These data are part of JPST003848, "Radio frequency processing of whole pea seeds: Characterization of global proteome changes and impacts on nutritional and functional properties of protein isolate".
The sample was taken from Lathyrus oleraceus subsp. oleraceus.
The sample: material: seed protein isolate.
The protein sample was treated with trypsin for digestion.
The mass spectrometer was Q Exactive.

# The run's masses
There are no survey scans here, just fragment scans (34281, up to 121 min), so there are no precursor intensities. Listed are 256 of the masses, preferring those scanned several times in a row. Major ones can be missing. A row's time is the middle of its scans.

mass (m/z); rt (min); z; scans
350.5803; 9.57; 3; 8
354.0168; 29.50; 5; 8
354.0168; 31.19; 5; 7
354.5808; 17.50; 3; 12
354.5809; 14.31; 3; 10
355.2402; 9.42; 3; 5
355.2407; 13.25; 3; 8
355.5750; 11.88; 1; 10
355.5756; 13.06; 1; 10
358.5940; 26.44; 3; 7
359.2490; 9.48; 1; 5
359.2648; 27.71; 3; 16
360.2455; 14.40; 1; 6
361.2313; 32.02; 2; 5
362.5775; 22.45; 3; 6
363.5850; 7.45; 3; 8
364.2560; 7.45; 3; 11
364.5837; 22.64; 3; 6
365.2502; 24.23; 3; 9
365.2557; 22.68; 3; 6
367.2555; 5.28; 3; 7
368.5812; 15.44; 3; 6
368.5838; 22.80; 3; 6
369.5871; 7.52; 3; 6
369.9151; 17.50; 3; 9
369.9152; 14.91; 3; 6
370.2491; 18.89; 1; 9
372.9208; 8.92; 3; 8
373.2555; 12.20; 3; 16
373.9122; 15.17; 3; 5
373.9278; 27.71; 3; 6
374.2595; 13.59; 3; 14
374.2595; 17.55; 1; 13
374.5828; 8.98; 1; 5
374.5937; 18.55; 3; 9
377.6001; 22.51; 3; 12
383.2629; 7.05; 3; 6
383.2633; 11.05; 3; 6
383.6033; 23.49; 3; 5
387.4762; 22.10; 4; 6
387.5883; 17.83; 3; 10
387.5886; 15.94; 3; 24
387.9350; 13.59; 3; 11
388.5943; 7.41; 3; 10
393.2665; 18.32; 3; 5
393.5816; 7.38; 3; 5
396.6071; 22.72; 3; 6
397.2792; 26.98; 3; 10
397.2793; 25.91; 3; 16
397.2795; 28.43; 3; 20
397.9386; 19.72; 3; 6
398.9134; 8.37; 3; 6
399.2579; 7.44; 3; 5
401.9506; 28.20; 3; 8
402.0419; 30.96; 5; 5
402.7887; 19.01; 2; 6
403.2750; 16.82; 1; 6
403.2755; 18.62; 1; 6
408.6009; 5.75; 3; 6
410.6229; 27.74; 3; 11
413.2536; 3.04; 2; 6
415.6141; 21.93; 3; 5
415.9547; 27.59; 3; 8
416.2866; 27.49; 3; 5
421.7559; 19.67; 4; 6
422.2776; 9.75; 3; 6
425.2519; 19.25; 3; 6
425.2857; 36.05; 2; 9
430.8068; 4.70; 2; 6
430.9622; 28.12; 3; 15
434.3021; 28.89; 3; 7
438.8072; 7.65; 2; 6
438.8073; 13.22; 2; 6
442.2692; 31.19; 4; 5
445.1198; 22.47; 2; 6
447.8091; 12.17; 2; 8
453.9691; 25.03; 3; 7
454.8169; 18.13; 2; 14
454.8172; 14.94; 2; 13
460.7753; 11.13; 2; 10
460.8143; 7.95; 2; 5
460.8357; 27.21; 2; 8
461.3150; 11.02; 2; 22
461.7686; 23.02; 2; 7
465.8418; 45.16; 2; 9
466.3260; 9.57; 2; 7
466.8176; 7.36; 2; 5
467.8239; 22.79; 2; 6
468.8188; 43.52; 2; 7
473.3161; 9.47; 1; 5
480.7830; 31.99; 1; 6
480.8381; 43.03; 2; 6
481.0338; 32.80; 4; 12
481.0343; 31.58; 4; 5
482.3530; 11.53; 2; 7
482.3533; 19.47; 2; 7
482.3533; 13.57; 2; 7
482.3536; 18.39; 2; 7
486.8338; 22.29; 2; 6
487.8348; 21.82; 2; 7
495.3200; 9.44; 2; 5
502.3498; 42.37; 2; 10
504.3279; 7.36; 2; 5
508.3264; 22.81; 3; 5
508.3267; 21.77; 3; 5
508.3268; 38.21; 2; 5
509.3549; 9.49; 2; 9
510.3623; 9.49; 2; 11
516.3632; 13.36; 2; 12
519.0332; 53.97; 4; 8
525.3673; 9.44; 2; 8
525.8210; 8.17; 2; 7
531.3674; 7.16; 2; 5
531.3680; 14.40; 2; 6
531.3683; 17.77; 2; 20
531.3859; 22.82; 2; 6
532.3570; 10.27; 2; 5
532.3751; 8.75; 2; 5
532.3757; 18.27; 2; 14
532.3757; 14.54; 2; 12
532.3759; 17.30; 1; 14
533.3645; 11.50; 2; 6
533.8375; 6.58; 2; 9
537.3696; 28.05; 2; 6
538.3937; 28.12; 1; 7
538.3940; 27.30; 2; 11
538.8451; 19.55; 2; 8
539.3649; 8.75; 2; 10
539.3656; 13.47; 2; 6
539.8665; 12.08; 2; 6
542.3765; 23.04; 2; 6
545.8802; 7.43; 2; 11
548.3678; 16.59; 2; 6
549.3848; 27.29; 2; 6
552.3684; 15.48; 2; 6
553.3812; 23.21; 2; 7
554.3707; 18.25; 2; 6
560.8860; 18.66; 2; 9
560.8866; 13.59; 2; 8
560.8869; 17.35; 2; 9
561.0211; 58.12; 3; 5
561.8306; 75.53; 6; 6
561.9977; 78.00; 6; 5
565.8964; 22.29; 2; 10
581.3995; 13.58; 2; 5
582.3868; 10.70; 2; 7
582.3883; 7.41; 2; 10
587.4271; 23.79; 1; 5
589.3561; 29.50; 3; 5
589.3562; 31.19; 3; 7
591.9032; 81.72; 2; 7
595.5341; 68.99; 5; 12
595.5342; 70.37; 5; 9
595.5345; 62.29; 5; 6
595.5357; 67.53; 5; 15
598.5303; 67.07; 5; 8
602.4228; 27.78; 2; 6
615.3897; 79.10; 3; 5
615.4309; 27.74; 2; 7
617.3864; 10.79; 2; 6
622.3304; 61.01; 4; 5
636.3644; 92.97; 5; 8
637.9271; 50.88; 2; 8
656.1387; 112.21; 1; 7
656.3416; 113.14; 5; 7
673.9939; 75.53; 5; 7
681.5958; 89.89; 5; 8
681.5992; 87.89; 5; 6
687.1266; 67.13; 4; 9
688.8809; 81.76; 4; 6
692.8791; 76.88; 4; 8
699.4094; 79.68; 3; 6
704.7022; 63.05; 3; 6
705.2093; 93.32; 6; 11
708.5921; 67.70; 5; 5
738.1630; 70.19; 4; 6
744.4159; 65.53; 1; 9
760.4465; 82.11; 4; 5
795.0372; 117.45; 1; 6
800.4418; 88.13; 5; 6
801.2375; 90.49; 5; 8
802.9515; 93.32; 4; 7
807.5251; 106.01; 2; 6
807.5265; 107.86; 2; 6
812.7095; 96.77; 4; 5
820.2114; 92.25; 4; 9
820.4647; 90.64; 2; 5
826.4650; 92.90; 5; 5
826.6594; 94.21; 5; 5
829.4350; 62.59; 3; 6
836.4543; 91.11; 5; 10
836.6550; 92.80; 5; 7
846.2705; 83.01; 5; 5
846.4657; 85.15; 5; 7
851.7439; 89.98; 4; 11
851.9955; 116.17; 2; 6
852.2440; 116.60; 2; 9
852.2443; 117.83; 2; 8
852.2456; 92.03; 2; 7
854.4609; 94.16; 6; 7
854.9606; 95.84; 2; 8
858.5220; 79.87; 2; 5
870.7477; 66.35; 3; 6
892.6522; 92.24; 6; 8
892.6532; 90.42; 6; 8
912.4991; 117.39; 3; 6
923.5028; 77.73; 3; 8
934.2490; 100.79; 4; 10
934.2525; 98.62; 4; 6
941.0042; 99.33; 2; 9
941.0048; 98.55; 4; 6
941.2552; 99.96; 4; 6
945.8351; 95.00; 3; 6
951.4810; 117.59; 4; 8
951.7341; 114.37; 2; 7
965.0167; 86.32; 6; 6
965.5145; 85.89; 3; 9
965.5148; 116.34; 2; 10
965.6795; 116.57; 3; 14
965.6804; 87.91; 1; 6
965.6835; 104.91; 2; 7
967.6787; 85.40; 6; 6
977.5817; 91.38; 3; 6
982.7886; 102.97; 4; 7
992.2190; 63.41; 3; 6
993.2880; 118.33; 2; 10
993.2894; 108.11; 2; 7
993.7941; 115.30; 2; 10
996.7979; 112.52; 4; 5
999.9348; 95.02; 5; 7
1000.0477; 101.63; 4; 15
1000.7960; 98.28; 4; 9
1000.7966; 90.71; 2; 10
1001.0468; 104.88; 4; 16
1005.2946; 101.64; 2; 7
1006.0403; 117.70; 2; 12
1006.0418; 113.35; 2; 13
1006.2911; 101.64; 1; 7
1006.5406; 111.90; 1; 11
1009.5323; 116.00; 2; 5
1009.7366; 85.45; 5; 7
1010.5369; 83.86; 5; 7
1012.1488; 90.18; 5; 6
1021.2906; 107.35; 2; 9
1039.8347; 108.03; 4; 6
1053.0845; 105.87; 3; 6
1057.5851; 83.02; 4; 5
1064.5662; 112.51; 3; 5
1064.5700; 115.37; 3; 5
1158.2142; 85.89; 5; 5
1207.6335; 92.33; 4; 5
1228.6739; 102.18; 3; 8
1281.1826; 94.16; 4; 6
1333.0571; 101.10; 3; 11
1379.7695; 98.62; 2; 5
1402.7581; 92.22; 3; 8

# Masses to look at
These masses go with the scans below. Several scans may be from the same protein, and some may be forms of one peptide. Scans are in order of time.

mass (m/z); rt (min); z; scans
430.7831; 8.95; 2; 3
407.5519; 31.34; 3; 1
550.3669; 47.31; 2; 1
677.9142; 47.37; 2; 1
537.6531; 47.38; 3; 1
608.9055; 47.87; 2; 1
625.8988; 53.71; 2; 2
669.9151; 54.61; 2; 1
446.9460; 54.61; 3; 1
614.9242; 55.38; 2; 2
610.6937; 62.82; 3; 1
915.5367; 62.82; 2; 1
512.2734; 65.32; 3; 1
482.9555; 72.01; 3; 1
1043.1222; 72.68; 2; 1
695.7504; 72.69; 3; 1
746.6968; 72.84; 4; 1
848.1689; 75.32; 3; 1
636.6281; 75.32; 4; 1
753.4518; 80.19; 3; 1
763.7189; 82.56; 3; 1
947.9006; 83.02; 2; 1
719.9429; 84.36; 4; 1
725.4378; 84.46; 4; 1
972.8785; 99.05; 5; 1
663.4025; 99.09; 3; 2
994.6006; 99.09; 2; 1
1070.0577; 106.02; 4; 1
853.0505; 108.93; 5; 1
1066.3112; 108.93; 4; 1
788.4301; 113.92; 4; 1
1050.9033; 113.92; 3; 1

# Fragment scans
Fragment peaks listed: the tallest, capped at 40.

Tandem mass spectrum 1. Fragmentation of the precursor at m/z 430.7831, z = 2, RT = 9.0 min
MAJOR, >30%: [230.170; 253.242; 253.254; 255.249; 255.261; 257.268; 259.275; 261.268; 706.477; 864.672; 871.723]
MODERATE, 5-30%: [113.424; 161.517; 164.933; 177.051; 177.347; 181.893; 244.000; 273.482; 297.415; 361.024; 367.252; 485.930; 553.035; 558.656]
Best candidate: not identified

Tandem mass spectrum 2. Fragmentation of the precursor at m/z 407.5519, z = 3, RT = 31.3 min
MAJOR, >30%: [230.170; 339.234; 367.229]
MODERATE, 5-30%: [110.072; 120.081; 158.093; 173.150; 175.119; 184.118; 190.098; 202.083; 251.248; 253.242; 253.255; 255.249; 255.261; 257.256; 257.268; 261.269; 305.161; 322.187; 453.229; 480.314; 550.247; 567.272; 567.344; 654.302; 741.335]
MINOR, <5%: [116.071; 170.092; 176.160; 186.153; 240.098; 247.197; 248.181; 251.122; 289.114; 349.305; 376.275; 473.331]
Best candidate: (tmt)-HLSSNMFR
Probability correct: 0.99
Next best: -
Source protein: Sucrose synthase 2 (SUS2, O24301)
Peaks accounted for: 175.119 = y(1); 322.187 = y(2); 453.229 = y(3); 567.272 = y(4); 654.302 = y(5); 741.335 = y(6); 367.229 = b(1); 184.118 = b(1)(2+); 480.314 = b(2); 567.344 = b(3); 158.093 = y(1)-NH3; 305.161 = y(2)-NH3; 550.247 = y(4)-NH3; 339.234 = a(1); 202.083 = internal SN; 289.114 = internal SSN; 110.072 = imm H; 120.081 = imm F; 230.170 = tag ion

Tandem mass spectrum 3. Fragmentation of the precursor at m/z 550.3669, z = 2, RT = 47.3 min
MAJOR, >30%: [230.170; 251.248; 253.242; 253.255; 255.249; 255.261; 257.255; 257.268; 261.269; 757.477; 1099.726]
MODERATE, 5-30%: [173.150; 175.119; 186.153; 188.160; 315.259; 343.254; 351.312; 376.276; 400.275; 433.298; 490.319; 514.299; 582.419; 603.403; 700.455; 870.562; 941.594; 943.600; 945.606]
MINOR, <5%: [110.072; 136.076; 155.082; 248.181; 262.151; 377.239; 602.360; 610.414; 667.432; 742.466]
Best candidate: (tmt)-LGPLGGK(tmt)
Probability correct: 0.99
Next best: -
Source protein: Copper ion binding protein (KIW84_042095, A0A9D4XBP5)
Peaks accounted for: 376.276 = y(1); 433.298 = y(2); 490.319 = y(3); 603.403 = y(4); 700.455 = y(5); 757.477 = y(6); 343.254 = b(1); 400.275 = b(2); 610.414 = b(4); 667.432 = b(5); 315.259 = a(1); 582.419 = a(4); 1099.726 = parent; 230.170 = tag ion

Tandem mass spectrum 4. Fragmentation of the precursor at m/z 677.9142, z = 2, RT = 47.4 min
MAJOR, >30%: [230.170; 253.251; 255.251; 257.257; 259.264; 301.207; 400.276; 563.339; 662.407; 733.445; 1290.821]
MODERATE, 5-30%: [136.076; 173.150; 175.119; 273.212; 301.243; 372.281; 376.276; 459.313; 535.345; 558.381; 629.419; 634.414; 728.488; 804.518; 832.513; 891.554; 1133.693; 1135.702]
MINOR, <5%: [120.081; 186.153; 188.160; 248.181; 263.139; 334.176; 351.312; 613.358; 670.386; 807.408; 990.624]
Best candidate: (tmt)-AVYVAVM(ox)K(tmt)
Probability correct: 0.99
Next best: -
Source protein: Aminopeptidase (KIW84_051242, A0A9D4WJM1)
Peaks accounted for: 376.276 = y(1); 301.207 = b(1); 400.276 = b(2); 563.339 = b(3); 662.407 = b(4); 733.445 = b(5); 832.513 = b(6); 459.313 = y(2)-CH4SO; 558.381 = y(3)-CH4SO; 629.419 = y(4)-CH4SO; 728.488 = y(5)-CH4SO; 891.554 = y(6)-CH4SO; 990.624 = y(7)-CH4SO; 273.212 = a(1); 372.281 = a(2); 535.345 = a(3); 634.414 = a(4); 804.518 = a(6); 334.176 = internal YVA; 136.076 = imm Y; 230.170 = tag ion

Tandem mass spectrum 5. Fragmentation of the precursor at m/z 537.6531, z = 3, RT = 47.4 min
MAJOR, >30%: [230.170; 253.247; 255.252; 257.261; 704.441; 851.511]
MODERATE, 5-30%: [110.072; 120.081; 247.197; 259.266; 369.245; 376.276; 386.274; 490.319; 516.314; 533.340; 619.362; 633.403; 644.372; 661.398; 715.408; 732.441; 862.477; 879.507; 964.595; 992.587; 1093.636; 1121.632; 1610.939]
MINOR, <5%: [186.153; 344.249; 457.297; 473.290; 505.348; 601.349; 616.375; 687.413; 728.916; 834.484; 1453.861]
Best candidate: (tmt)-RFQAFLENK(tmt)
Probability correct: 0.99
Next best: -
Source protein: Aminopeptidase (KIW84_051242, A0A9D4WJM1)
Peaks accounted for: 376.276 = y(1); 490.319 = y(2); 619.362 = y(3); 386.274 = b(1); 533.340 = b(2); 661.398 = b(3); 732.441 = b(4); 879.507 = b(5); 992.587 = b(6); 1121.632 = b(7); 473.290 = y(2)-NH3; 601.349 = y(3)-H2O; 516.314 = b(2)-NH3; 644.372 = b(3)-NH3; 715.408 = b(4)-NH3; 862.477 = b(5)-NH3; 505.348 = a(2); 633.403 = a(3); 704.441 = a(4); 851.511 = a(5); 964.595 = a(6); 1093.636 = a(7); 1610.939 = parent; 120.081 = imm F; 230.170 = tag ion

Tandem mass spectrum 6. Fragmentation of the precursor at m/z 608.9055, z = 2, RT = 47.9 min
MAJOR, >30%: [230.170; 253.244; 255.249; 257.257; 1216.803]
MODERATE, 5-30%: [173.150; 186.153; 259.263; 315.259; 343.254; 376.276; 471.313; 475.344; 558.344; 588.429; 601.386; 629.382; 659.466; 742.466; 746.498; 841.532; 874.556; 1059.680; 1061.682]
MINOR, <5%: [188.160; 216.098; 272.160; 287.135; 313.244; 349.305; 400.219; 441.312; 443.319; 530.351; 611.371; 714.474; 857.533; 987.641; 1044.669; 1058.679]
Best candidate: (tmt)-LQSALVK(tmt)
Probability correct: 0.99
Next best: -
Source protein: Sucrose synthase 2 (SUS2, O24301)
Peaks accounted for: 376.276 = y(1); 475.344 = y(2); 588.429 = y(3); 659.466 = y(4); 746.498 = y(5); 874.556 = y(6); 343.254 = b(1); 471.313 = b(2); 558.344 = b(3); 629.382 = b(4); 742.466 = b(5); 841.532 = b(6); 857.533 = y(6)-NH3; 611.371 = b(4)-H2O; 315.259 = a(1); 443.319 = a(2); 530.351 = a(3); 601.386 = a(4); 714.474 = a(5); 1216.803 = parent; 272.160 = internal SAL; 287.135 = internal QSA; 400.219 = internal QSAL; 230.170 = tag ion

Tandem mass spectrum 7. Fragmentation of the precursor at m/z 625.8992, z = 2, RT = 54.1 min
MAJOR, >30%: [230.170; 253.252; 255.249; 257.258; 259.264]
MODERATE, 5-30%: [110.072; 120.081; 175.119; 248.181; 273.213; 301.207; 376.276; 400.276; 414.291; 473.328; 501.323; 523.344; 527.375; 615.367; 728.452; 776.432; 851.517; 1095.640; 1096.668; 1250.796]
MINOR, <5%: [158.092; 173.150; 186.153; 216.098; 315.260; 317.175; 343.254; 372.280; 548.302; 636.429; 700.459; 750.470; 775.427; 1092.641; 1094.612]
Best candidate: (tmt)-AVTNLFK(tmt)
Probability correct: 0.99
Next best: -
Source protein: Phospholipase A-2-activating protein (KIW84_074342, A0A9D4ZXX3)
Peaks accounted for: 376.276 = y(1); 523.344 = y(2); 636.429 = y(3); 750.470 = y(4); 851.517 = y(5); 301.207 = b(1); 400.276 = b(2); 501.323 = b(3); 615.367 = b(4); 728.452 = b(5); 273.213 = a(1); 372.280 = a(2); 473.328 = a(3); 700.459 = a(5); 1250.796 = parent; 120.081 = imm F; 230.170 = tag ion

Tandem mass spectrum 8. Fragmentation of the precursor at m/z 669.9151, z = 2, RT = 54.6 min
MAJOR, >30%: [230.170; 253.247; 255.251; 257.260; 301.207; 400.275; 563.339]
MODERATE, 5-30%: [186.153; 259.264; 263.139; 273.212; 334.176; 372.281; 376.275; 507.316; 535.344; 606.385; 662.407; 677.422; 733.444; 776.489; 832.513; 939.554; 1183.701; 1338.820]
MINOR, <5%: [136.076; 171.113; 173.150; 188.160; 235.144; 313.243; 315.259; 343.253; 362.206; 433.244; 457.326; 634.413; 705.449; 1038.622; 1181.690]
Compared with scan 4, this peptide measures about 16.00 Da lighter. Shared peaks include that scan's b(1), b(2), b(3), b(4), b(5), b(6) and y(1).
Best candidate: (tmt)-AVYVAVMK(tmt)
Probability correct: 0.99
Next best: -
Source protein: Aminopeptidase (KIW84_051242, A0A9D4WJM1)
Peaks accounted for: 376.275 = y(1); 507.316 = y(2); 606.385 = y(3); 677.422 = y(4); 776.489 = y(5); 939.554 = y(6); 1038.622 = y(7); 301.207 = b(1); 400.275 = b(2); 563.339 = b(3); 662.407 = b(4); 733.444 = b(5); 832.513 = b(6); 273.212 = a(1); 372.281 = a(2); 535.344 = a(3); 634.413 = a(4); 705.449 = a(5); 1338.820 = parent; 171.113 = internal VA; 235.144 = internal VY-CO; 263.139 = internal VY; 334.176 = internal YVA; 362.206 = internal VYV; 433.244 = internal VYVA; 136.076 = imm Y; 230.170 = tag ion

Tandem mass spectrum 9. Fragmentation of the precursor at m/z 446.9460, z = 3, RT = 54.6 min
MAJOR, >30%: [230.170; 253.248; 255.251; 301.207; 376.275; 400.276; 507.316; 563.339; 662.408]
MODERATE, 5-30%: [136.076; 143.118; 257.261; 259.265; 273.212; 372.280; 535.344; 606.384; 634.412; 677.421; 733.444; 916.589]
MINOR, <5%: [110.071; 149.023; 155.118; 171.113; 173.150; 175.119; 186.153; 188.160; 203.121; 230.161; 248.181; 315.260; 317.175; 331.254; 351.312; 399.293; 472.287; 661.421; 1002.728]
The same neutral mass as scan 8, in a different charge state and at about the same time. The peaks in common include scan 8's b(2), b(3), b(4), b(5), y(1), y(2), y(3) and y(4).
Best candidate: (tmt)-AVYVAVMK(tmt)
Probability correct: 0.99
Next best: -
Source protein: Aminopeptidase (KIW84_051242, A0A9D4WJM1)
Peaks accounted for: 376.275 = y(1); 507.316 = y(2); 606.384 = y(3); 677.421 = y(4); 301.207 = b(1); 400.276 = b(2); 563.339 = b(3); 662.408 = b(4); 733.444 = b(5); 273.212 = a(1); 372.280 = a(2); 535.344 = a(3); 634.412 = a(4); 143.118 = internal VA-CO; 171.113 = internal VA; 136.076 = imm Y; 230.170 = tag ion

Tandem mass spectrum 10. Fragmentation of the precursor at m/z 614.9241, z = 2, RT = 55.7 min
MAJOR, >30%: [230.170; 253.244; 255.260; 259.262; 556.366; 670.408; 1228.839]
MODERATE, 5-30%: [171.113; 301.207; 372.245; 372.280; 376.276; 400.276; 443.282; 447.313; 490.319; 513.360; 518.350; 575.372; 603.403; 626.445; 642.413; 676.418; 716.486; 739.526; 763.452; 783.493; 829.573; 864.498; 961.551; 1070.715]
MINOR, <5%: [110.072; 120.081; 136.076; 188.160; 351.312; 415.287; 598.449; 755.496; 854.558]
Best candidate: (tmt)-ALVLLNK(tmt)
Probability correct: 0.40
Next best: (tmt)-AVLLLNK(tmt) 0.30
The peaks leave doubt about the order of one residue pair.
Source protein: BP28 C-terminal domain-containing protein (KIW84_020356, A0A9D4Y6W6), if the peptide is right
Peaks accounted for, assuming the first: 376.276 = y(1); 490.319 = y(2); 603.403 = y(3); 716.486 = y(4); 301.207 = b(1); 513.360 = b(3); 626.445 = b(4); 739.526 = b(5); 598.449 = a(4); 1228.839 = parent; 230.170 = tag ion
Likely also present: (tmt)-AAALNIVPTSTGAAK(tmt) (3+), giving 372.245 = b(2); 443.282 = b(3); 447.313 = y(2); 518.350 = y(3); 556.366 = b(4); 575.372 = y(4); 670.408 = b(5); 676.418 = y(5); 763.452 = y(6); 783.493 = b(6); 864.498 = y(7); 961.551 = y(8)

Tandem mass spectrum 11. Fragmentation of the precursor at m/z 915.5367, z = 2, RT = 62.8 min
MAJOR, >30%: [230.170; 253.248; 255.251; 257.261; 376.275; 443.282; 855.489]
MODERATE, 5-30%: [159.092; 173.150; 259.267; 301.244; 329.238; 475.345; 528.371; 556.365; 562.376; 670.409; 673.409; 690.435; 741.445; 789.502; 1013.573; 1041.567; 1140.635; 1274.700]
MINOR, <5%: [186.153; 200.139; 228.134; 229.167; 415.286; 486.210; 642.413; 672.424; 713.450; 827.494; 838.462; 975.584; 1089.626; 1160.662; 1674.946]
Best candidate: (tmt)-VNINANWVQSVK(tmt)
Probability correct: 0.99
Next best: -
Source protein: Aminopeptidase (KIW84_051242, A0A9D4WJM1)
Peaks accounted for: 376.275 = y(1); 475.345 = y(2); 562.376 = y(3); 690.435 = y(4); 789.502 = y(5); 975.584 = y(6); 1089.626 = y(7); 1160.662 = y(8); 1274.700 = y(9); 329.238 = b(1); 443.282 = b(2); 556.365 = b(3); 670.409 = b(4); 741.445 = b(5); 855.489 = b(6); 1041.567 = b(7); 1140.635 = b(8); 672.424 = y(4)-H2O; 673.409 = y(4)-NH3; 838.462 = b(6)-NH3; 301.244 = a(1); 415.286 = a(2); 528.371 = a(3); 642.413 = a(4); 713.450 = a(5); 827.494 = a(6); 1013.573 = a(7); 200.139 = internal NI-CO; 228.134 = internal NI; 486.210 = internal NANW; 159.092 = imm W; 230.170 = tag ion

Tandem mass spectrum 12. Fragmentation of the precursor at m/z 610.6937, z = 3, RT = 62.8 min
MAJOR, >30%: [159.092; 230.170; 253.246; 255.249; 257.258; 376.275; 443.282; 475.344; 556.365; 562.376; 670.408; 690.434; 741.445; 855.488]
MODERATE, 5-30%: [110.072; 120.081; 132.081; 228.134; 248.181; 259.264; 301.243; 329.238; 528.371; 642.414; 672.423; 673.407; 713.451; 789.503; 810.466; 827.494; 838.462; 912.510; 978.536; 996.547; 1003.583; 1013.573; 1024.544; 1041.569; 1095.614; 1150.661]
The same neutral mass as scan 11, at another charge and at about the same time. The peaks in common include scan 11's b(5), b(6), b(7), y(1), y(2), y(3), y(4) and y(5).
Best candidate: (tmt)-VNINANWVQSVK(tmt)
Probability correct: 0.99
Next best: -
Source protein: Aminopeptidase (KIW84_051242, A0A9D4WJM1)
Peaks accounted for: 376.275 = y(1); 475.344 = y(2); 562.376 = y(3); 690.434 = y(4); 789.503 = y(5); 329.238 = b(1); 443.282 = b(2); 556.365 = b(3); 670.408 = b(4); 741.445 = b(5); 855.488 = b(6); 1041.569 = b(7); 672.423 = y(4)-H2O; 673.407 = y(4)-NH3; 838.462 = b(6)-NH3; 1024.544 = b(7)-NH3; 301.243 = a(1); 528.371 = a(3); 642.414 = a(4); 713.451 = a(5); 827.494 = a(6); 1013.573 = a(7); 228.134 = internal NI; 159.092 = imm W; 230.170 = tag ion

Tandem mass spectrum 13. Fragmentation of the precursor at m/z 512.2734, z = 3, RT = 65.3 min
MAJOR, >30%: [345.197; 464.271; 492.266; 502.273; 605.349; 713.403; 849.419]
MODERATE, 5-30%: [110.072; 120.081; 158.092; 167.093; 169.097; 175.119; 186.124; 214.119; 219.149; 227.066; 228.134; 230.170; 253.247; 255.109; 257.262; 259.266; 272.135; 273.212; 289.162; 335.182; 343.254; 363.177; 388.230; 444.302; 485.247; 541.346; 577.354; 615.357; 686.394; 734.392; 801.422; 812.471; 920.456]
Best candidate: (tmt)-DFLEDALNVNR
Probability correct: 0.75
Next best: -
Peaks accounted for: 175.119 = y(1); 289.162 = y(2); 388.230 = y(3); 502.273 = y(4); 615.357 = y(5); 686.394 = y(6); 801.422 = y(7); 345.197 = b(1); 492.266 = b(2); 605.349 = b(3); 734.392 = b(4); 849.419 = b(5); 920.456 = b(6); 158.092 = y(1)-NH3; 272.135 = y(2)-NH3; 485.247 = y(4)-NH3; 464.271 = a(2); 577.354 = a(3); 186.124 = internal NV-CO; 214.119 = internal NV; 228.134 = internal LN; 120.081 = imm F; 230.170 = tag ion

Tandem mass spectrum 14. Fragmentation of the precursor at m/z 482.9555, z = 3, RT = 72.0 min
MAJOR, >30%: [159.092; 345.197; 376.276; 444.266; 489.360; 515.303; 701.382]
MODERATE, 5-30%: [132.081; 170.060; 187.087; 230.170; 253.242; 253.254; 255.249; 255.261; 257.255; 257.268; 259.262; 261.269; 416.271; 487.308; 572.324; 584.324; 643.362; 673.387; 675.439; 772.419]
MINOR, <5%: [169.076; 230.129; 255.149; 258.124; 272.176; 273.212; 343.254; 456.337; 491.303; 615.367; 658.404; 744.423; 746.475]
Best candidate: (tmt)-DVAWAWLK(tmt)
Probability correct: 0.99
Next best: -
Source protein: Aminopeptidase (KIW84_051242, A0A9D4WJM1)
Peaks accounted for: 376.276 = y(1); 489.360 = y(2); 675.439 = y(3); 746.475 = y(4); 345.197 = b(1); 444.266 = b(2); 515.303 = b(3); 701.382 = b(4); 772.419 = b(5); 416.271 = a(2); 487.308 = a(3); 673.387 = a(4); 744.423 = a(5); 230.129 = internal AW-CO; 258.124 = internal AW; 159.092 = imm W; 230.170 = tag ion

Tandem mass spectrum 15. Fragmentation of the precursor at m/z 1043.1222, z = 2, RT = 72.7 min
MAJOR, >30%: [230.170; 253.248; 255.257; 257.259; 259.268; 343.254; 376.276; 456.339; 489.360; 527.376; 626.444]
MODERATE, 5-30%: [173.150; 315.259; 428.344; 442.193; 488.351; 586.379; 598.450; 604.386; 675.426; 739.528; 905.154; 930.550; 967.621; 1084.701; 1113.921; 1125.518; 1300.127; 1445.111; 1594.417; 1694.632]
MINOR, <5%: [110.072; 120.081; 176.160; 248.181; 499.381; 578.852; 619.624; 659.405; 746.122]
Best candidate: (tmt)-LLAVLGGNTSPSAADIK(tmt)
Probability correct: 0.99
Next best: -
Source protein: Uncharacterized protein (KIW84_057178, A0A9D5AMG1)
Peaks accounted for: 376.276 = y(1); 489.360 = y(2); 604.386 = y(3); 675.426 = y(4); 930.550 = y(7); 343.254 = b(1); 456.339 = b(2); 527.376 = b(3); 626.444 = b(4); 739.528 = b(5); 967.621 = b(8); 586.379 = y(3)-H2O; 315.259 = a(1); 428.344 = a(2); 499.381 = a(3); 598.450 = a(4); 442.193 = internal PSAAD; 230.170 = tag ion

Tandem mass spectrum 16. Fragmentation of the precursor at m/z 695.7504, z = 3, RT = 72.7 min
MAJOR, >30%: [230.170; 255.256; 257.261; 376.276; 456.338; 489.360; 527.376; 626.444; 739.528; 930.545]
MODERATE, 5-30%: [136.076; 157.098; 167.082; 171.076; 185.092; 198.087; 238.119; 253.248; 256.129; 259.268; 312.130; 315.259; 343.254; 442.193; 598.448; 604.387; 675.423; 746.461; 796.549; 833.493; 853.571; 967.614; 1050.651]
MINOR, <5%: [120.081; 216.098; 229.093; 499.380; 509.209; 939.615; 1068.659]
The same neutral mass as scan 15, in a different charge state and at about the same time. Recurring here: scan 15's b(4), b(5), b(8), y(1), y(2), y(3), y(4) and y(7).
Best candidate: (tmt)-LLAVLGGNTSPSAADIK(tmt)
Probability correct: 0.99
Next best: -
Source protein: Uncharacterized protein (KIW84_057178, A0A9D5AMG1)
Peaks accounted for: 376.276 = y(1); 489.360 = y(2); 604.387 = y(3); 675.423 = y(4); 746.461 = y(5); 833.493 = y(6); 930.545 = y(7); 343.254 = b(1); 456.338 = b(2); 527.376 = b(3); 626.444 = b(4); 739.528 = b(5); 796.549 = b(6); 853.571 = b(7); 967.614 = b(8); 1068.659 = b(9); 1050.651 = b(9)-H2O; 315.259 = a(1); 499.380 = a(3); 598.448 = a(4); 939.615 = a(8); 157.098 = internal SP-CO; 167.082 = internal SP-H2O; 185.092 = internal SP; 198.087 = internal NT-H2O; 216.098 = internal NT; 229.093 = internal GGN; 238.119 = internal PSA-H2O; 256.129 = internal PSA; 442.193 = internal PSAAD; 230.170 = tag ion

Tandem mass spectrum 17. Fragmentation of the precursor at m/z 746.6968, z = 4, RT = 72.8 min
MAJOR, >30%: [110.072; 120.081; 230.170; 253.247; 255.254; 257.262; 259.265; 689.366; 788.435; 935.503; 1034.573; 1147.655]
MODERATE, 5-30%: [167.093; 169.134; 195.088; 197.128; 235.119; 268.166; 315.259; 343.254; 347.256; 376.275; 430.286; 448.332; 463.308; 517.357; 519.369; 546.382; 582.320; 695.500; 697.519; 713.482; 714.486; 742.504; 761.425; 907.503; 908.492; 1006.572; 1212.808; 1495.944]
Best candidate: (tmt)-VTVVNLK(tmt)PGQAPISVAINEMSK(tmt) as its M+1 isotope
Probability correct: 0.45
Next best: -
Source protein: Heat shock 70 kDa protein 17 (KIW84_053146, A0A9D4WS67), if the peptide is right
Peaks accounted for: 376.275 = y(1); 463.308 = y(2); 430.286 = b(2); 1212.808 = b(7); 230.170 = tag ion

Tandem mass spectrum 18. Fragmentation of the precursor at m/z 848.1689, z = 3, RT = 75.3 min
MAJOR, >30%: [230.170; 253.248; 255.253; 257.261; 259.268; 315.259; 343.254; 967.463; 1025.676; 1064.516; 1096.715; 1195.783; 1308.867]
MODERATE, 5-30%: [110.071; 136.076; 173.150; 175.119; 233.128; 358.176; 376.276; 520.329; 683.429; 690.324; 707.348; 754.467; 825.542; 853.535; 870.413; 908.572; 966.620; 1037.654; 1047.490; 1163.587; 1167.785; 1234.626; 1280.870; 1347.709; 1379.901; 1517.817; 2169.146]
Best candidate: (tmt)-IPIK(tmt)DAVIAVPPYFGQAER
Probability correct: 0.99
Next best: -
Source protein: Heat shock 70 kDa protein 17 (KIW84_053146, A0A9D4WS67)
Peaks accounted for: 175.119 = y(1); 707.348 = y(6); 870.413 = y(7); 967.463 = y(8); 1064.516 = y(9); 1163.587 = y(10); 1234.626 = y(11); 1347.709 = y(12); 1517.817 = y(14); 343.254 = b(1); 1025.676 = b(5); 1096.715 = b(6); 1195.783 = b(7); 1308.867 = b(8); 1379.901 = b(9); 358.176 = y(3)-NH3; 690.324 = y(6)-NH3; 1047.490 = y(9)-NH3; 315.259 = a(1); 1167.785 = a(7); 1280.870 = a(8); 683.429 = internal PIK(tmt)D; 754.467 = internal PIK(tmt)DA; 853.535 = internal PIK(tmt)DAV; 136.076 = imm Y; 230.170 = tag ion

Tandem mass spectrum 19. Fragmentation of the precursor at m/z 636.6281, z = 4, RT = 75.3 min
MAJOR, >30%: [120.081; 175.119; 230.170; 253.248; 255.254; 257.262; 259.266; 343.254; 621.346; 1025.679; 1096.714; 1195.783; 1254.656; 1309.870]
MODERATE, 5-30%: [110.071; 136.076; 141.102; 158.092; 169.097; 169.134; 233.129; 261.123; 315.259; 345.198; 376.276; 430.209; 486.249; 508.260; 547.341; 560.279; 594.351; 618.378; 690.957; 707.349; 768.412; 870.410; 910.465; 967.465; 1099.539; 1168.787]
Best candidate: (tmt)-IPIK(tmt)DAVIAVPPYFGQAER as its M+1 isotope
Probability correct: 0.99
Next best: -
Source protein: Heat shock 70 kDa protein 17 (KIW84_053146, A0A9D4WS67)
Peaks accounted for: 175.119 = y(1); 560.279 = y(5); 707.349 = y(6); 870.410 = y(7); 967.465 = y(8); 343.254 = b(1); 1025.679 = b(5); 1096.714 = b(6); 1195.783 = b(7); 158.092 = y(1)-NH3; 315.259 = a(1); 120.081 = imm F; 136.076 = imm Y; 230.170 = tag ion

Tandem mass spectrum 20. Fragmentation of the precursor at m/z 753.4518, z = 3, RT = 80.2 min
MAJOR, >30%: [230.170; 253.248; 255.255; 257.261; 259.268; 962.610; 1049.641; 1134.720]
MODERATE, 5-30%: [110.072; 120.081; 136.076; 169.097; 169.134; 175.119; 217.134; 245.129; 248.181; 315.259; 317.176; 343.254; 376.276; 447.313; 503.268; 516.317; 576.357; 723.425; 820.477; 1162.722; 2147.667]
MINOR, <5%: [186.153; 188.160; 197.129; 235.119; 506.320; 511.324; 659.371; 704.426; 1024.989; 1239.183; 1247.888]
Best candidate: (tmt)-K(tmt)FLDSLYLPFEAK(tmt)
Probability correct: 0.99
Next best: -
Source protein: Heat shock 70 kDa protein 17 (KIW84_053146, A0A9D4WS67)
Peaks accounted for: 376.276 = y(1); 447.313 = y(2); 576.357 = y(3); 723.425 = y(4); 820.477 = y(5); 962.610 = b(4); 1049.641 = b(5); 1162.722 = b(6); 516.317 = b(5)-H2O(2+); 120.081 = imm F; 136.076 = imm Y; 230.170 = tag ion

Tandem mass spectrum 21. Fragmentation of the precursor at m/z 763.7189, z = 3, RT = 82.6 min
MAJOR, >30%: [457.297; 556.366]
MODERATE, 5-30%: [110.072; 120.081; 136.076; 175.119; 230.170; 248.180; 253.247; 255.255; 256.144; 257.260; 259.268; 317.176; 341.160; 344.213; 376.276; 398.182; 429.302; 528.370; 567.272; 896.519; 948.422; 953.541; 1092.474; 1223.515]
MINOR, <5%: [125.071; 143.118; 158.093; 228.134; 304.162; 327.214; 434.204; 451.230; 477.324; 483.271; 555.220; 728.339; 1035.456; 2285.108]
Best candidate: (tmt)-NLVPWGGLMGSGYNYFER
Probability correct: 0.99
Next best: -
Source protein: a variant or close relative of PLAT domain-containing protein 2 (KIW84_052685, A0A9D4WQN5)
Peaks accounted for: 175.119 = y(1); 304.162 = y(2); 451.230 = y(3); 728.339 = y(5); 948.422 = y(7); 1035.456 = y(8); 1092.474 = y(9); 1223.515 = y(10); 344.213 = b(1); 457.297 = b(2); 556.366 = b(3); 896.519 = b(6); 953.541 = b(7); 158.093 = y(1)-NH3; 434.204 = y(3)-NH3; 429.302 = a(2); 528.370 = a(3); 228.134 = internal GGL; 341.160 = internal PWG; 398.182 = internal PWGG; 120.081 = imm F; 136.076 = imm Y; 230.170 = tag ion

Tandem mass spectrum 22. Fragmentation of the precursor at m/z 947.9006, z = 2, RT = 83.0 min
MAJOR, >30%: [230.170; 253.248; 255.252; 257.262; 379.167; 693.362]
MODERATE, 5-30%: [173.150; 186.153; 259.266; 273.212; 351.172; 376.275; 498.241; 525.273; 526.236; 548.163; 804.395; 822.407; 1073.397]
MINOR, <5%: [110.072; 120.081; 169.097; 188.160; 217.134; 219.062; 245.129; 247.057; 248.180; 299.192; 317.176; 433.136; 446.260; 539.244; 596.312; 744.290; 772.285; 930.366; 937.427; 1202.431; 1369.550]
Best candidate: [+229.1629]-C[+45.9877]FPC[+45.9877]WDEPAC[+45.9877]K[+229.1629]
Probability correct: 0.90
Next best: -
Source protein: Aminopeptidase (KIW84_051242, A0A9D4WJM1)
Peaks accounted for: 376.275 = y(1); 525.273 = y(2); 596.312 = y(3); 693.362 = y(4); 822.407 = y(5); 937.427 = y(6); 1369.550 = y(9); 379.167 = b(1); 526.236 = b(2); 772.285 = b(4); 1073.397 = b(6); 1202.431 = b(7); 804.395 = y(5)-H2O; 351.172 = a(1); 498.241 = a(2); 744.290 = a(4); 433.136 = internal PC[+45.9877]W; 548.163 = internal PC[+45.9877]WD; 120.081 = imm F; 230.170 = tag ion

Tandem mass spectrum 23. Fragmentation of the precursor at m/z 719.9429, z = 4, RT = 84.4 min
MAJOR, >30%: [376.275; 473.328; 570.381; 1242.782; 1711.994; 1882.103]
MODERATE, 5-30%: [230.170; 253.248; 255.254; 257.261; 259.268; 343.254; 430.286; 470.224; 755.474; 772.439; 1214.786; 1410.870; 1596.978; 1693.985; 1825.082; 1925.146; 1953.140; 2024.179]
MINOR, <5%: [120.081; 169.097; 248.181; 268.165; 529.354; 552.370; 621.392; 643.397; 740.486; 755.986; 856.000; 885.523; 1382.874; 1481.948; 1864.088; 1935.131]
Best candidate: (tmt)-LSVNELK(tmt)PAVSDIGAALGLPPK(tmt)
Probability correct: 0.99
Next best: -
Source protein: EF-hand domain-containing protein (KIW84_074077, A0A9D4VT33)
Peaks accounted for: 376.275 = y(1); 473.328 = y(2); 570.381 = y(3); 740.486 = y(5); 343.254 = b(1); 430.286 = b(2); 529.354 = b(3); 643.397 = b(4); 772.439 = b(5); 885.523 = b(6); 1242.782 = b(7); 1410.870 = b(9); 755.474 = b(10)(2+); 1596.978 = b(11); 1711.994 = b(12); 1825.082 = b(13); 1882.103 = b(14); 1953.140 = b(15); 2024.179 = b(16); 552.370 = y(3)-H2O; 1693.985 = b(12)-H2O; 1864.088 = b(14)-H2O; 1935.131 = b(15)-H2O; 1214.786 = a(7); 1382.874 = a(9); 1925.146 = a(15); 169.097 = internal PA; 268.165 = internal PAV; 470.224 = internal PAVSD; 230.170 = tag ion

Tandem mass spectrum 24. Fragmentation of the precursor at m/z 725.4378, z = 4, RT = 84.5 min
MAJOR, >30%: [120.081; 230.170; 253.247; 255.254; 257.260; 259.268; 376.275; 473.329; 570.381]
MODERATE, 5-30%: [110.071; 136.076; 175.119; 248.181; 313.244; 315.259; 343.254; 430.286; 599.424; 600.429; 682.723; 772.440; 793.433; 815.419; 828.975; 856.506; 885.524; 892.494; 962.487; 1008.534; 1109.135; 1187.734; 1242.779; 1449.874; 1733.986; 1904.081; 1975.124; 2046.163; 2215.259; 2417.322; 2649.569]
Against scan 23, the neutral mass is about 21.98 Da heavier. The peaks in common include that scan's b(1), b(2), b(5), b(6), b(7), y(1), y(2) and y(3). Moved by the same mass: scan 23's b(12) to 1733.986, b(14) to 1904.081, b(15) to 1975.124, b(16) to 2046.163.
Best candidate: (tmt)-LSVNELK(tmt)PAVSDIGAALGLPPK(tmt) plus a sodium ion in place of a proton (+21.982 Da), site not determined
Probability correct: 0.90
Next best: -
Source protein: EF-hand domain-containing protein (KIW84_074077, A0A9D4VT33)
Peaks accounted for: 376.275 = y(1); 473.329 = y(2); 570.381 = y(3); 828.975 = y(15)(2+); 343.254 = b(1); 430.286 = b(2); 772.440 = b(5); 885.524 = b(6); 1242.779 = b(7); 1733.986 = b(12); 1904.081 = b(14); 1975.124 = b(15); 2046.163 = b(16); 315.259 = a(1); 1449.874 = parent(2+); 230.170 = tag ion

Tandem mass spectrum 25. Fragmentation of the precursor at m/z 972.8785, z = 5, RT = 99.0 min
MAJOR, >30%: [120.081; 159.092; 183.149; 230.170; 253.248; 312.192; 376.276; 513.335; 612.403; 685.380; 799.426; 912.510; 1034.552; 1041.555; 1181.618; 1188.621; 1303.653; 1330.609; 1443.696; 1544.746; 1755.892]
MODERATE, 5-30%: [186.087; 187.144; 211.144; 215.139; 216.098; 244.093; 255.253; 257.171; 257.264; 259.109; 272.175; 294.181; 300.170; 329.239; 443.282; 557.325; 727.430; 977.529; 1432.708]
Best candidate: [+229.1629]-VNNQNLEFDQSQFLSSGAQGEGQWIVPITLC[+45.9877]FGSYDVHK[+229.1629]
Probability correct: 0.90
Next best: -
Source protein: Aminopeptidase (KIW84_051242, A0A9D4WJM1)
Peaks accounted for: 376.276 = y(1); 513.335 = y(2); 257.171 = y(2)(2+); 612.403 = y(3); 727.430 = y(4); 977.529 = y(6); 1034.552 = y(7); 1181.618 = y(8); 1330.609 = y(9); 1443.696 = y(10); 1544.746 = y(11); 329.239 = b(1); 443.282 = b(2); 557.325 = b(3); 685.380 = b(4); 799.426 = b(5); 912.510 = b(6); 1041.555 = b(7); 1188.621 = b(8); 1303.653 = b(9); 183.149 = internal PI-CO; 186.087 = internal QG; 187.144 = internal IT-CO; 211.144 = internal PI; 215.139 = internal IT; 216.098 = internal QS; 244.093 = internal DQ; 272.175 = internal WI-CO; 294.181 = internal PIT-H2O; 300.170 = internal WI; 312.192 = internal PIT; 120.081 = imm F; 159.092 = imm W; 230.170 = tag ion

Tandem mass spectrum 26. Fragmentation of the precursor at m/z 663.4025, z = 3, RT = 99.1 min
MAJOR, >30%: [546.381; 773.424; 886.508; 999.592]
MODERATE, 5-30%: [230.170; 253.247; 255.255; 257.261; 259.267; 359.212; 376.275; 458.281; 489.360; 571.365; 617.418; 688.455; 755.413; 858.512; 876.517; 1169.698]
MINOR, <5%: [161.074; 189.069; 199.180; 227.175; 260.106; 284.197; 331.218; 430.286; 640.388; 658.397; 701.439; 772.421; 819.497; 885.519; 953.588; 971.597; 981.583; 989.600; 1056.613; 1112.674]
Best candidate: (tmt)-EVLSDILLGMAAGLK(tmt)
Probability correct: 0.99
Next best: -
Source protein: EF-hand domain-containing protein (KIW84_074077, A0A9D4VT33)
Peaks accounted for: 376.275 = y(1); 489.360 = y(2); 546.381 = y(3); 617.418 = y(4); 688.455 = y(5); 819.497 = y(6); 876.517 = y(7); 989.600 = y(8); 359.212 = b(1); 458.281 = b(2); 571.365 = b(3); 658.397 = b(4); 773.424 = b(5); 886.508 = b(6); 999.592 = b(7); 1112.674 = b(8); 1169.698 = b(9); 640.388 = b(4)-H2O; 755.413 = b(5)-H2O; 981.583 = b(7)-H2O; 331.218 = a(1); 430.286 = a(2); 858.512 = a(6); 971.597 = a(7); 161.074 = internal GM-CO; 189.069 = internal GM; 199.180 = internal IL-CO; 227.175 = internal IL; 260.106 = internal GMA; 284.197 = internal LLG; 230.170 = tag ion

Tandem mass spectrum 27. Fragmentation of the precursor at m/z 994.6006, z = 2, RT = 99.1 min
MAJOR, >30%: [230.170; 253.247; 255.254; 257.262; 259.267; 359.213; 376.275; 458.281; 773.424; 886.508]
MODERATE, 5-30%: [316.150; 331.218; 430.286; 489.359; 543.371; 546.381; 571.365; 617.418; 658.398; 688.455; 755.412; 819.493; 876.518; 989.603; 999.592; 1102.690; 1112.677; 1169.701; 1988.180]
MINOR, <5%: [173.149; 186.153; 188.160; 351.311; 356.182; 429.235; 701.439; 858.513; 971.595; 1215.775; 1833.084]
The same neutral mass as scan 26, in a different charge state and at about the same time. Recurring here: scan 26's y(1), y(2), y(3), y(4), y(5), y(6), y(7) and y(8).
Best candidate: (tmt)-EVLSDILLGMAAGLK(tmt)
Probability correct: 0.99
Next best: -
Source protein: EF-hand domain-containing protein (KIW84_074077, A0A9D4VT33)
Peaks accounted for: 376.275 = y(1); 489.359 = y(2); 546.381 = y(3); 617.418 = y(4); 688.455 = y(5); 819.493 = y(6); 876.518 = y(7); 989.603 = y(8); 1102.690 = y(9); 1215.775 = y(10); 359.213 = b(1); 458.281 = b(2); 571.365 = b(3); 658.398 = b(4); 773.424 = b(5); 886.508 = b(6); 999.592 = b(7); 1112.677 = b(8); 1169.701 = b(9); 755.412 = b(5)-H2O; 331.218 = a(1); 430.286 = a(2); 543.371 = a(3); 858.513 = a(6); 971.595 = a(7); 1988.180 = parent; 316.150 = internal LSD; 429.235 = internal LSDI; 230.170 = tag ion

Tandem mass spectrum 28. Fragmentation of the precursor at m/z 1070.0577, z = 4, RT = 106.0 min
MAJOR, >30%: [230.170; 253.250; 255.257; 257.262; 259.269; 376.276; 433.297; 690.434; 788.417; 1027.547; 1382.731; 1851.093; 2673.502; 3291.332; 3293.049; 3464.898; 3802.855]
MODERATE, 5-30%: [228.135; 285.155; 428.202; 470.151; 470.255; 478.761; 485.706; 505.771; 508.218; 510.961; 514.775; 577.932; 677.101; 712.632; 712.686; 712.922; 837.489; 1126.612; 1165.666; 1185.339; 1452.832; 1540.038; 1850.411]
Best candidate: (tmt)-VM(ox)PNTPAAVGQAASVMSLGGAATEEDANLISQLFGSIGK(tmt)
Probability correct: 0.60
Next best: -
Source protein: Pyrroline-5-carboxylate reductase (PROC, Q04708), if the peptide is right
Peaks accounted for: 376.276 = y(1); 433.297 = y(2); 690.434 = y(5); 788.417 = b(5); 1027.547 = b(8); 1126.612 = b(9); 1382.731 = b(12); 228.135 = internal AVG; 285.155 = internal VGQ; 230.170 = tag ion

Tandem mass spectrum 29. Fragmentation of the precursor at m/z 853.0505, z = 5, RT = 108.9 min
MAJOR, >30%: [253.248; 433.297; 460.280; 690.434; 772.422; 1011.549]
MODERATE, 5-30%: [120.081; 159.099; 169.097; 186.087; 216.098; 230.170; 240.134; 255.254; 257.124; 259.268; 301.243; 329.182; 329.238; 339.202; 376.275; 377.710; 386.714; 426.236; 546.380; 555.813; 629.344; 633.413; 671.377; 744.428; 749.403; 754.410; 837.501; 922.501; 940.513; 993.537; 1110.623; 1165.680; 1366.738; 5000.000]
Best candidate: (tmt)-VMPNTPAAVGQAASVMSLGGAATEEDANLISQLFGSIGK(tmt)
Probability correct: 0.90
Next best: -
Source protein: Pyrroline-5-carboxylate reductase (PROC, Q04708)
Peaks accounted for: 376.275 = y(1); 433.297 = y(2); 546.380 = y(3); 633.413 = y(4); 690.434 = y(5); 837.501 = y(6); 1165.680 = y(9); 329.238 = b(1); 460.280 = b(2); 671.377 = b(4); 772.422 = b(5); 940.513 = b(7); 1011.549 = b(8); 1110.623 = b(9); 1366.738 = b(12); 754.410 = b(5)-H2O; 922.501 = b(7)-H2O; 993.537 = b(8)-H2O; 301.243 = a(1); 744.428 = a(5); 169.097 = internal PA; 186.087 = internal GQ; 216.098 = internal NT; 240.134 = internal PAA; 257.124 = internal GQA; 329.182 = internal ISQ; 339.202 = internal PAAV; 120.081 = imm F; 230.170 = tag ion

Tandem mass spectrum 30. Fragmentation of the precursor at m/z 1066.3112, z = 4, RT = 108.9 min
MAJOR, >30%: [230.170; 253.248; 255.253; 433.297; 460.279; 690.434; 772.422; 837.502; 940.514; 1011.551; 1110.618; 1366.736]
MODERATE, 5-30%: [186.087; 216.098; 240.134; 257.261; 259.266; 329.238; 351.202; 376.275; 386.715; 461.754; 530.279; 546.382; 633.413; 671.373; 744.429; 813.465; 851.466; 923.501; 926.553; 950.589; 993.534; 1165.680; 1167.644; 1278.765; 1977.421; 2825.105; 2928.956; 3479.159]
Best candidate: (tmt)-VMPNTPAAVGQAASVMSLGGAATEEDANLISQLFGSIGK(tmt) as its M+1 isotope
Probability correct: 0.60
Next best: (tmt)-VMPNTPAAVGQAASVMSLGGAATEEDAN(deam)LISQLFGSIGK(tmt) 0.30
The extra dalton could be deamidation or an isotope peak.
Source protein: Pyrroline-5-carboxylate reductase (PROC, Q04708)
Peaks accounted for, assuming the first: 376.275 = y(1); 433.297 = y(2); 546.382 = y(3); 633.413 = y(4); 690.434 = y(5); 837.502 = y(6); 950.589 = y(7); 1165.680 = y(9); 1278.765 = y(10); 329.238 = b(1); 460.279 = b(2); 671.373 = b(4); 772.422 = b(5); 940.514 = b(7); 1011.551 = b(8); 1110.618 = b(9); 1167.644 = b(10); 1366.736 = b(12); 851.466 = b(6)-H2O; 993.534 = b(8)-H2O; 744.429 = a(5); 186.087 = internal GQ; 216.098 = internal NT; 240.134 = internal PAA; 230.170 = tag ion

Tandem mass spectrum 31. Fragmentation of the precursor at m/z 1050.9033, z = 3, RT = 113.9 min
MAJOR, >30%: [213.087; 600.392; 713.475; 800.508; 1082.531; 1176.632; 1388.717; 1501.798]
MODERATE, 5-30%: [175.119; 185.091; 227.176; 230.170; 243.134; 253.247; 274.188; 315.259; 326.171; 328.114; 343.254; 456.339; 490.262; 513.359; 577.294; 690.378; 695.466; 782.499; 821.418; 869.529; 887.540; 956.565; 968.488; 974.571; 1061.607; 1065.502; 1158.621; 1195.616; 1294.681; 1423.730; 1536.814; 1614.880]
Best candidate: (tmt)-ILGSLSSSSDPDLILEVLNFMLSSEVR
Probability correct: 0.99
Next best: -
Source protein: Aminopeptidase (KIW84_051242, A0A9D4WJM1)
Peaks accounted for: 175.119 = y(1); 274.188 = y(2); 490.262 = y(4); 577.294 = y(5); 690.378 = y(6); 821.418 = y(7); 968.488 = y(8); 1082.531 = y(9); 1195.616 = y(10); 1294.681 = y(11); 1423.730 = y(12); 1536.814 = y(13); 343.254 = b(1); 456.339 = b(2); 513.359 = b(3); 600.392 = b(4); 713.475 = b(5); 800.508 = b(6); 887.540 = b(7); 974.571 = b(8); 1061.607 = b(9); 1176.632 = b(10); 1388.717 = b(12); 1501.798 = b(13); 1614.880 = b(14); 1065.502 = y(9)-NH3; 695.466 = b(5)-H2O; 782.499 = b(6)-H2O; 869.529 = b(7)-H2O; 956.565 = b(8)-H2O; 1158.621 = b(10)-H2O; 315.259 = a(1); 185.091 = internal DP-CO; 213.087 = internal DP; 227.176 = internal LI; 243.134 = internal LE; 326.171 = internal PDL; 328.114 = internal DPD; 230.170 = tag ion

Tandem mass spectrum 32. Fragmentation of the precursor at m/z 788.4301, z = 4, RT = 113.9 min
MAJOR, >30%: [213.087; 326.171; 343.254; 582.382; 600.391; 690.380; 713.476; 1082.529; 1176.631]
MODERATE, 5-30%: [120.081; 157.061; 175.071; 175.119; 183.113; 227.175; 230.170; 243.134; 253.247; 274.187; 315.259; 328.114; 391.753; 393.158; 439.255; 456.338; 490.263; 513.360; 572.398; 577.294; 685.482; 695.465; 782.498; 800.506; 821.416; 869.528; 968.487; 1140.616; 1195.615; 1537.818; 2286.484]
Same neutral mass as scan 31, at another charge and at about the same time. The peaks in common include scan 31's y(2), y(4), y(5), y(6), y(7), y(8), y(9) and y(10).
Best candidate: (tmt)-ILGSLSSSSDPDLILEVLNFMLSSEVR
Probability correct: 0.99
Next best: -
Source protein: Aminopeptidase (KIW84_051242, A0A9D4WJM1)
Peaks accounted for: 175.119 = y(1); 274.187 = y(2); 490.263 = y(4); 577.294 = y(5); 690.380 = y(6); 821.416 = y(7); 968.487 = y(8); 1082.529 = y(9); 1195.615 = y(10); 343.254 = b(1); 456.338 = b(2); 513.360 = b(3); 600.391 = b(4); 713.476 = b(5); 800.506 = b(6); 1176.631 = b(10); 582.382 = b(4)-H2O; 695.465 = b(5)-H2O; 782.498 = b(6)-H2O; 869.528 = b(7)-H2O; 315.259 = a(1); 572.398 = a(4); 685.482 = a(5); 157.061 = internal SS-H2O; 175.071 = internal SS; 213.087 = internal DP; 227.175 = internal LI; 243.134 = internal LE; 326.171 = internal PDL; 328.114 = internal DPD; 393.158 = internal NFM; 439.255 = internal PDLI; 120.081 = imm F; 230.170 = tag ion

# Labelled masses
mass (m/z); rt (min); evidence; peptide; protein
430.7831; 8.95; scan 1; unlabelled; -
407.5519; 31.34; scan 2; (tmt)-HLSSNMFR; SUS2
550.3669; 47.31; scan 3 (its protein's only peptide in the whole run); (tmt)-LGPLGGK(tmt); Copper ion binding protein (A0A9D4XBP5) (rests on one peptide)
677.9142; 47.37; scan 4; (tmt)-AVYVAVM(ox)K(tmt); Aminopeptidase (A0A9D4WJM1)
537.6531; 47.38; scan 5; (tmt)-RFQAFLENK(tmt); Aminopeptidase (A0A9D4WJM1)
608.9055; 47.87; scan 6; (tmt)-LQSALVK(tmt); SUS2
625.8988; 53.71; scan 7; (tmt)-AVTNLFK(tmt); Phospholipase A-2-activating protein (A0A9D4ZXX3)
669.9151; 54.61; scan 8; (tmt)-AVYVAVMK(tmt); Aminopeptidase (A0A9D4WJM1)
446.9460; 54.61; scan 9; (tmt)-AVYVAVMK(tmt); Aminopeptidase (A0A9D4WJM1)
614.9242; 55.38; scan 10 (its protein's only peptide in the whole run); (tmt)-ALVLLNK(tmt) (only a guess); BP28 C-terminal domain-containing protein (A0A9D4Y6W6), if the peptide is right (rests on one peptide)
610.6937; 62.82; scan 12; (tmt)-VNINANWVQSVK(tmt); Aminopeptidase (A0A9D4WJM1)
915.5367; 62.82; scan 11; (tmt)-VNINANWVQSVK(tmt); Aminopeptidase (A0A9D4WJM1)
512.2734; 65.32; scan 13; (tmt)-DFLEDALNVNR (uncertain); -
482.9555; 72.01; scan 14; (tmt)-DVAWAWLK(tmt); Aminopeptidase (A0A9D4WJM1)
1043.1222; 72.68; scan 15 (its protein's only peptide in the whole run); (tmt)-LLAVLGGNTSPSAADIK(tmt); Uncharacterized protein (A0A9D5AMG1) (rests on one peptide)
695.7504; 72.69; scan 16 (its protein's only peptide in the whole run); (tmt)-LLAVLGGNTSPSAADIK(tmt); Uncharacterized protein (A0A9D5AMG1) (rests on one peptide)
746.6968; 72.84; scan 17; (tmt)-VTVVNLK(tmt)PGQAPISVAINEMSK(tmt) as its M+1 isotope (only a guess); Heat shock 70 kDa protein 17 (A0A9D4WS67), if the peptide is right
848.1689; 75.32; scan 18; (tmt)-IPIK(tmt)DAVIAVPPYFGQAER; Heat shock 70 kDa protein 17 (A0A9D4WS67)
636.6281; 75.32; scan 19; (tmt)-IPIK(tmt)DAVIAVPPYFGQAER as its M+1 isotope; Heat shock 70 kDa protein 17 (A0A9D4WS67)
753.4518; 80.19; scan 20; (tmt)-K(tmt)FLDSLYLPFEAK(tmt); Heat shock 70 kDa protein 17 (A0A9D4WS67)
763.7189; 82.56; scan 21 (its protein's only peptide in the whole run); (tmt)-NLVPWGGLMGSGYNYFER; a variant or close relative of PLAT domain-containing protein 2 (A0A9D4WQN5) (rests on one peptide)
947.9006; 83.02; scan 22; [+229.1629]-C[+45.9877]FPC[+45.9877]WDEPAC[+45.9877]K[+229.1629]; Aminopeptidase (A0A9D4WJM1)
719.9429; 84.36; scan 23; (tmt)-LSVNELK(tmt)PAVSDIGAALGLPPK(tmt); EF-hand domain-containing protein (A0A9D4VT33)
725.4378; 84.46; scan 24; (tmt)-LSVNELK(tmt)PAVSDIGAALGLPPK(tmt), carrying a sodium ion in place of a proton (+21.982 Da) at an undetermined site; EF-hand domain-containing protein (A0A9D4VT33)
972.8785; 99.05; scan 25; [+229.1629]-VNNQNLEFDQSQFLSSGAQGEGQWIVPITLC[+45.9877]FGSYDVHK[+229.1629]; Aminopeptidase (A0A9D4WJM1)
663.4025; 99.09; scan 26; (tmt)-EVLSDILLGMAAGLK(tmt); EF-hand domain-containing protein (A0A9D4VT33)
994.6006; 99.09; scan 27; (tmt)-EVLSDILLGMAAGLK(tmt); EF-hand domain-containing protein (A0A9D4VT33)
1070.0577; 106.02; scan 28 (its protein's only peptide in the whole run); (tmt)-VM(ox)PNTPAAVGQAASVMSLGGAATEEDANLISQLFGSIGK(tmt) (uncertain); PROC, if the peptide is right (rests on one peptide)
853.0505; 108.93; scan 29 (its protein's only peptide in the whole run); (tmt)-VMPNTPAAVGQAASVMSLGGAATEEDANLISQLFGSIGK(tmt); PROC (rests on one peptide)
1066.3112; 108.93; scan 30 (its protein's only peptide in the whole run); (tmt)-VMPNTPAAVGQAASVMSLGGAATEEDANLISQLFGSIGK(tmt) as its M+1 isotope (uncertain); PROC (rests on one peptide)
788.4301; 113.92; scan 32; (tmt)-ILGSLSSSSDPDLILEVLNFMLSSEVR; Aminopeptidase (A0A9D4WJM1)
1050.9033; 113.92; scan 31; (tmt)-ILGSLSSSSDPDLILEVLNFMLSSEVR; Aminopeptidase (A0A9D4WJM1)

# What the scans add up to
- Scans 2 and 6: 2 peptides of Sucrose synthase 2 (SUS2, O24301). These scans cover residues 166-173 and 207-213 of its 809 residues.
- Scans 4, 5, 8, 9, 11, 12, 14, 22, 25, 31 and 32: 7 peptides of Aminopeptidase (KIW84_051242, A0A9D4WJM1). These scans cover residues 197-207, 516-554, 734-742, 754-761, 790-816, 832-839 and 898-909 of its 926 residues.
- Scans 18, 19 and 20: 2 peptides of Heat shock 70 kDa protein 17 (KIW84_053146, A0A9D4WS67). These scans cover residues 107-119 and 161-179 of its 894 residues. Scan 17 may belong here too.
- Scans 23, 24, 26 and 27: 2 peptides of EF-hand domain-containing protein (KIW84_074077, A0A9D4VT33). These scans cover residues 46-67 and 99-113 of its 369 residues.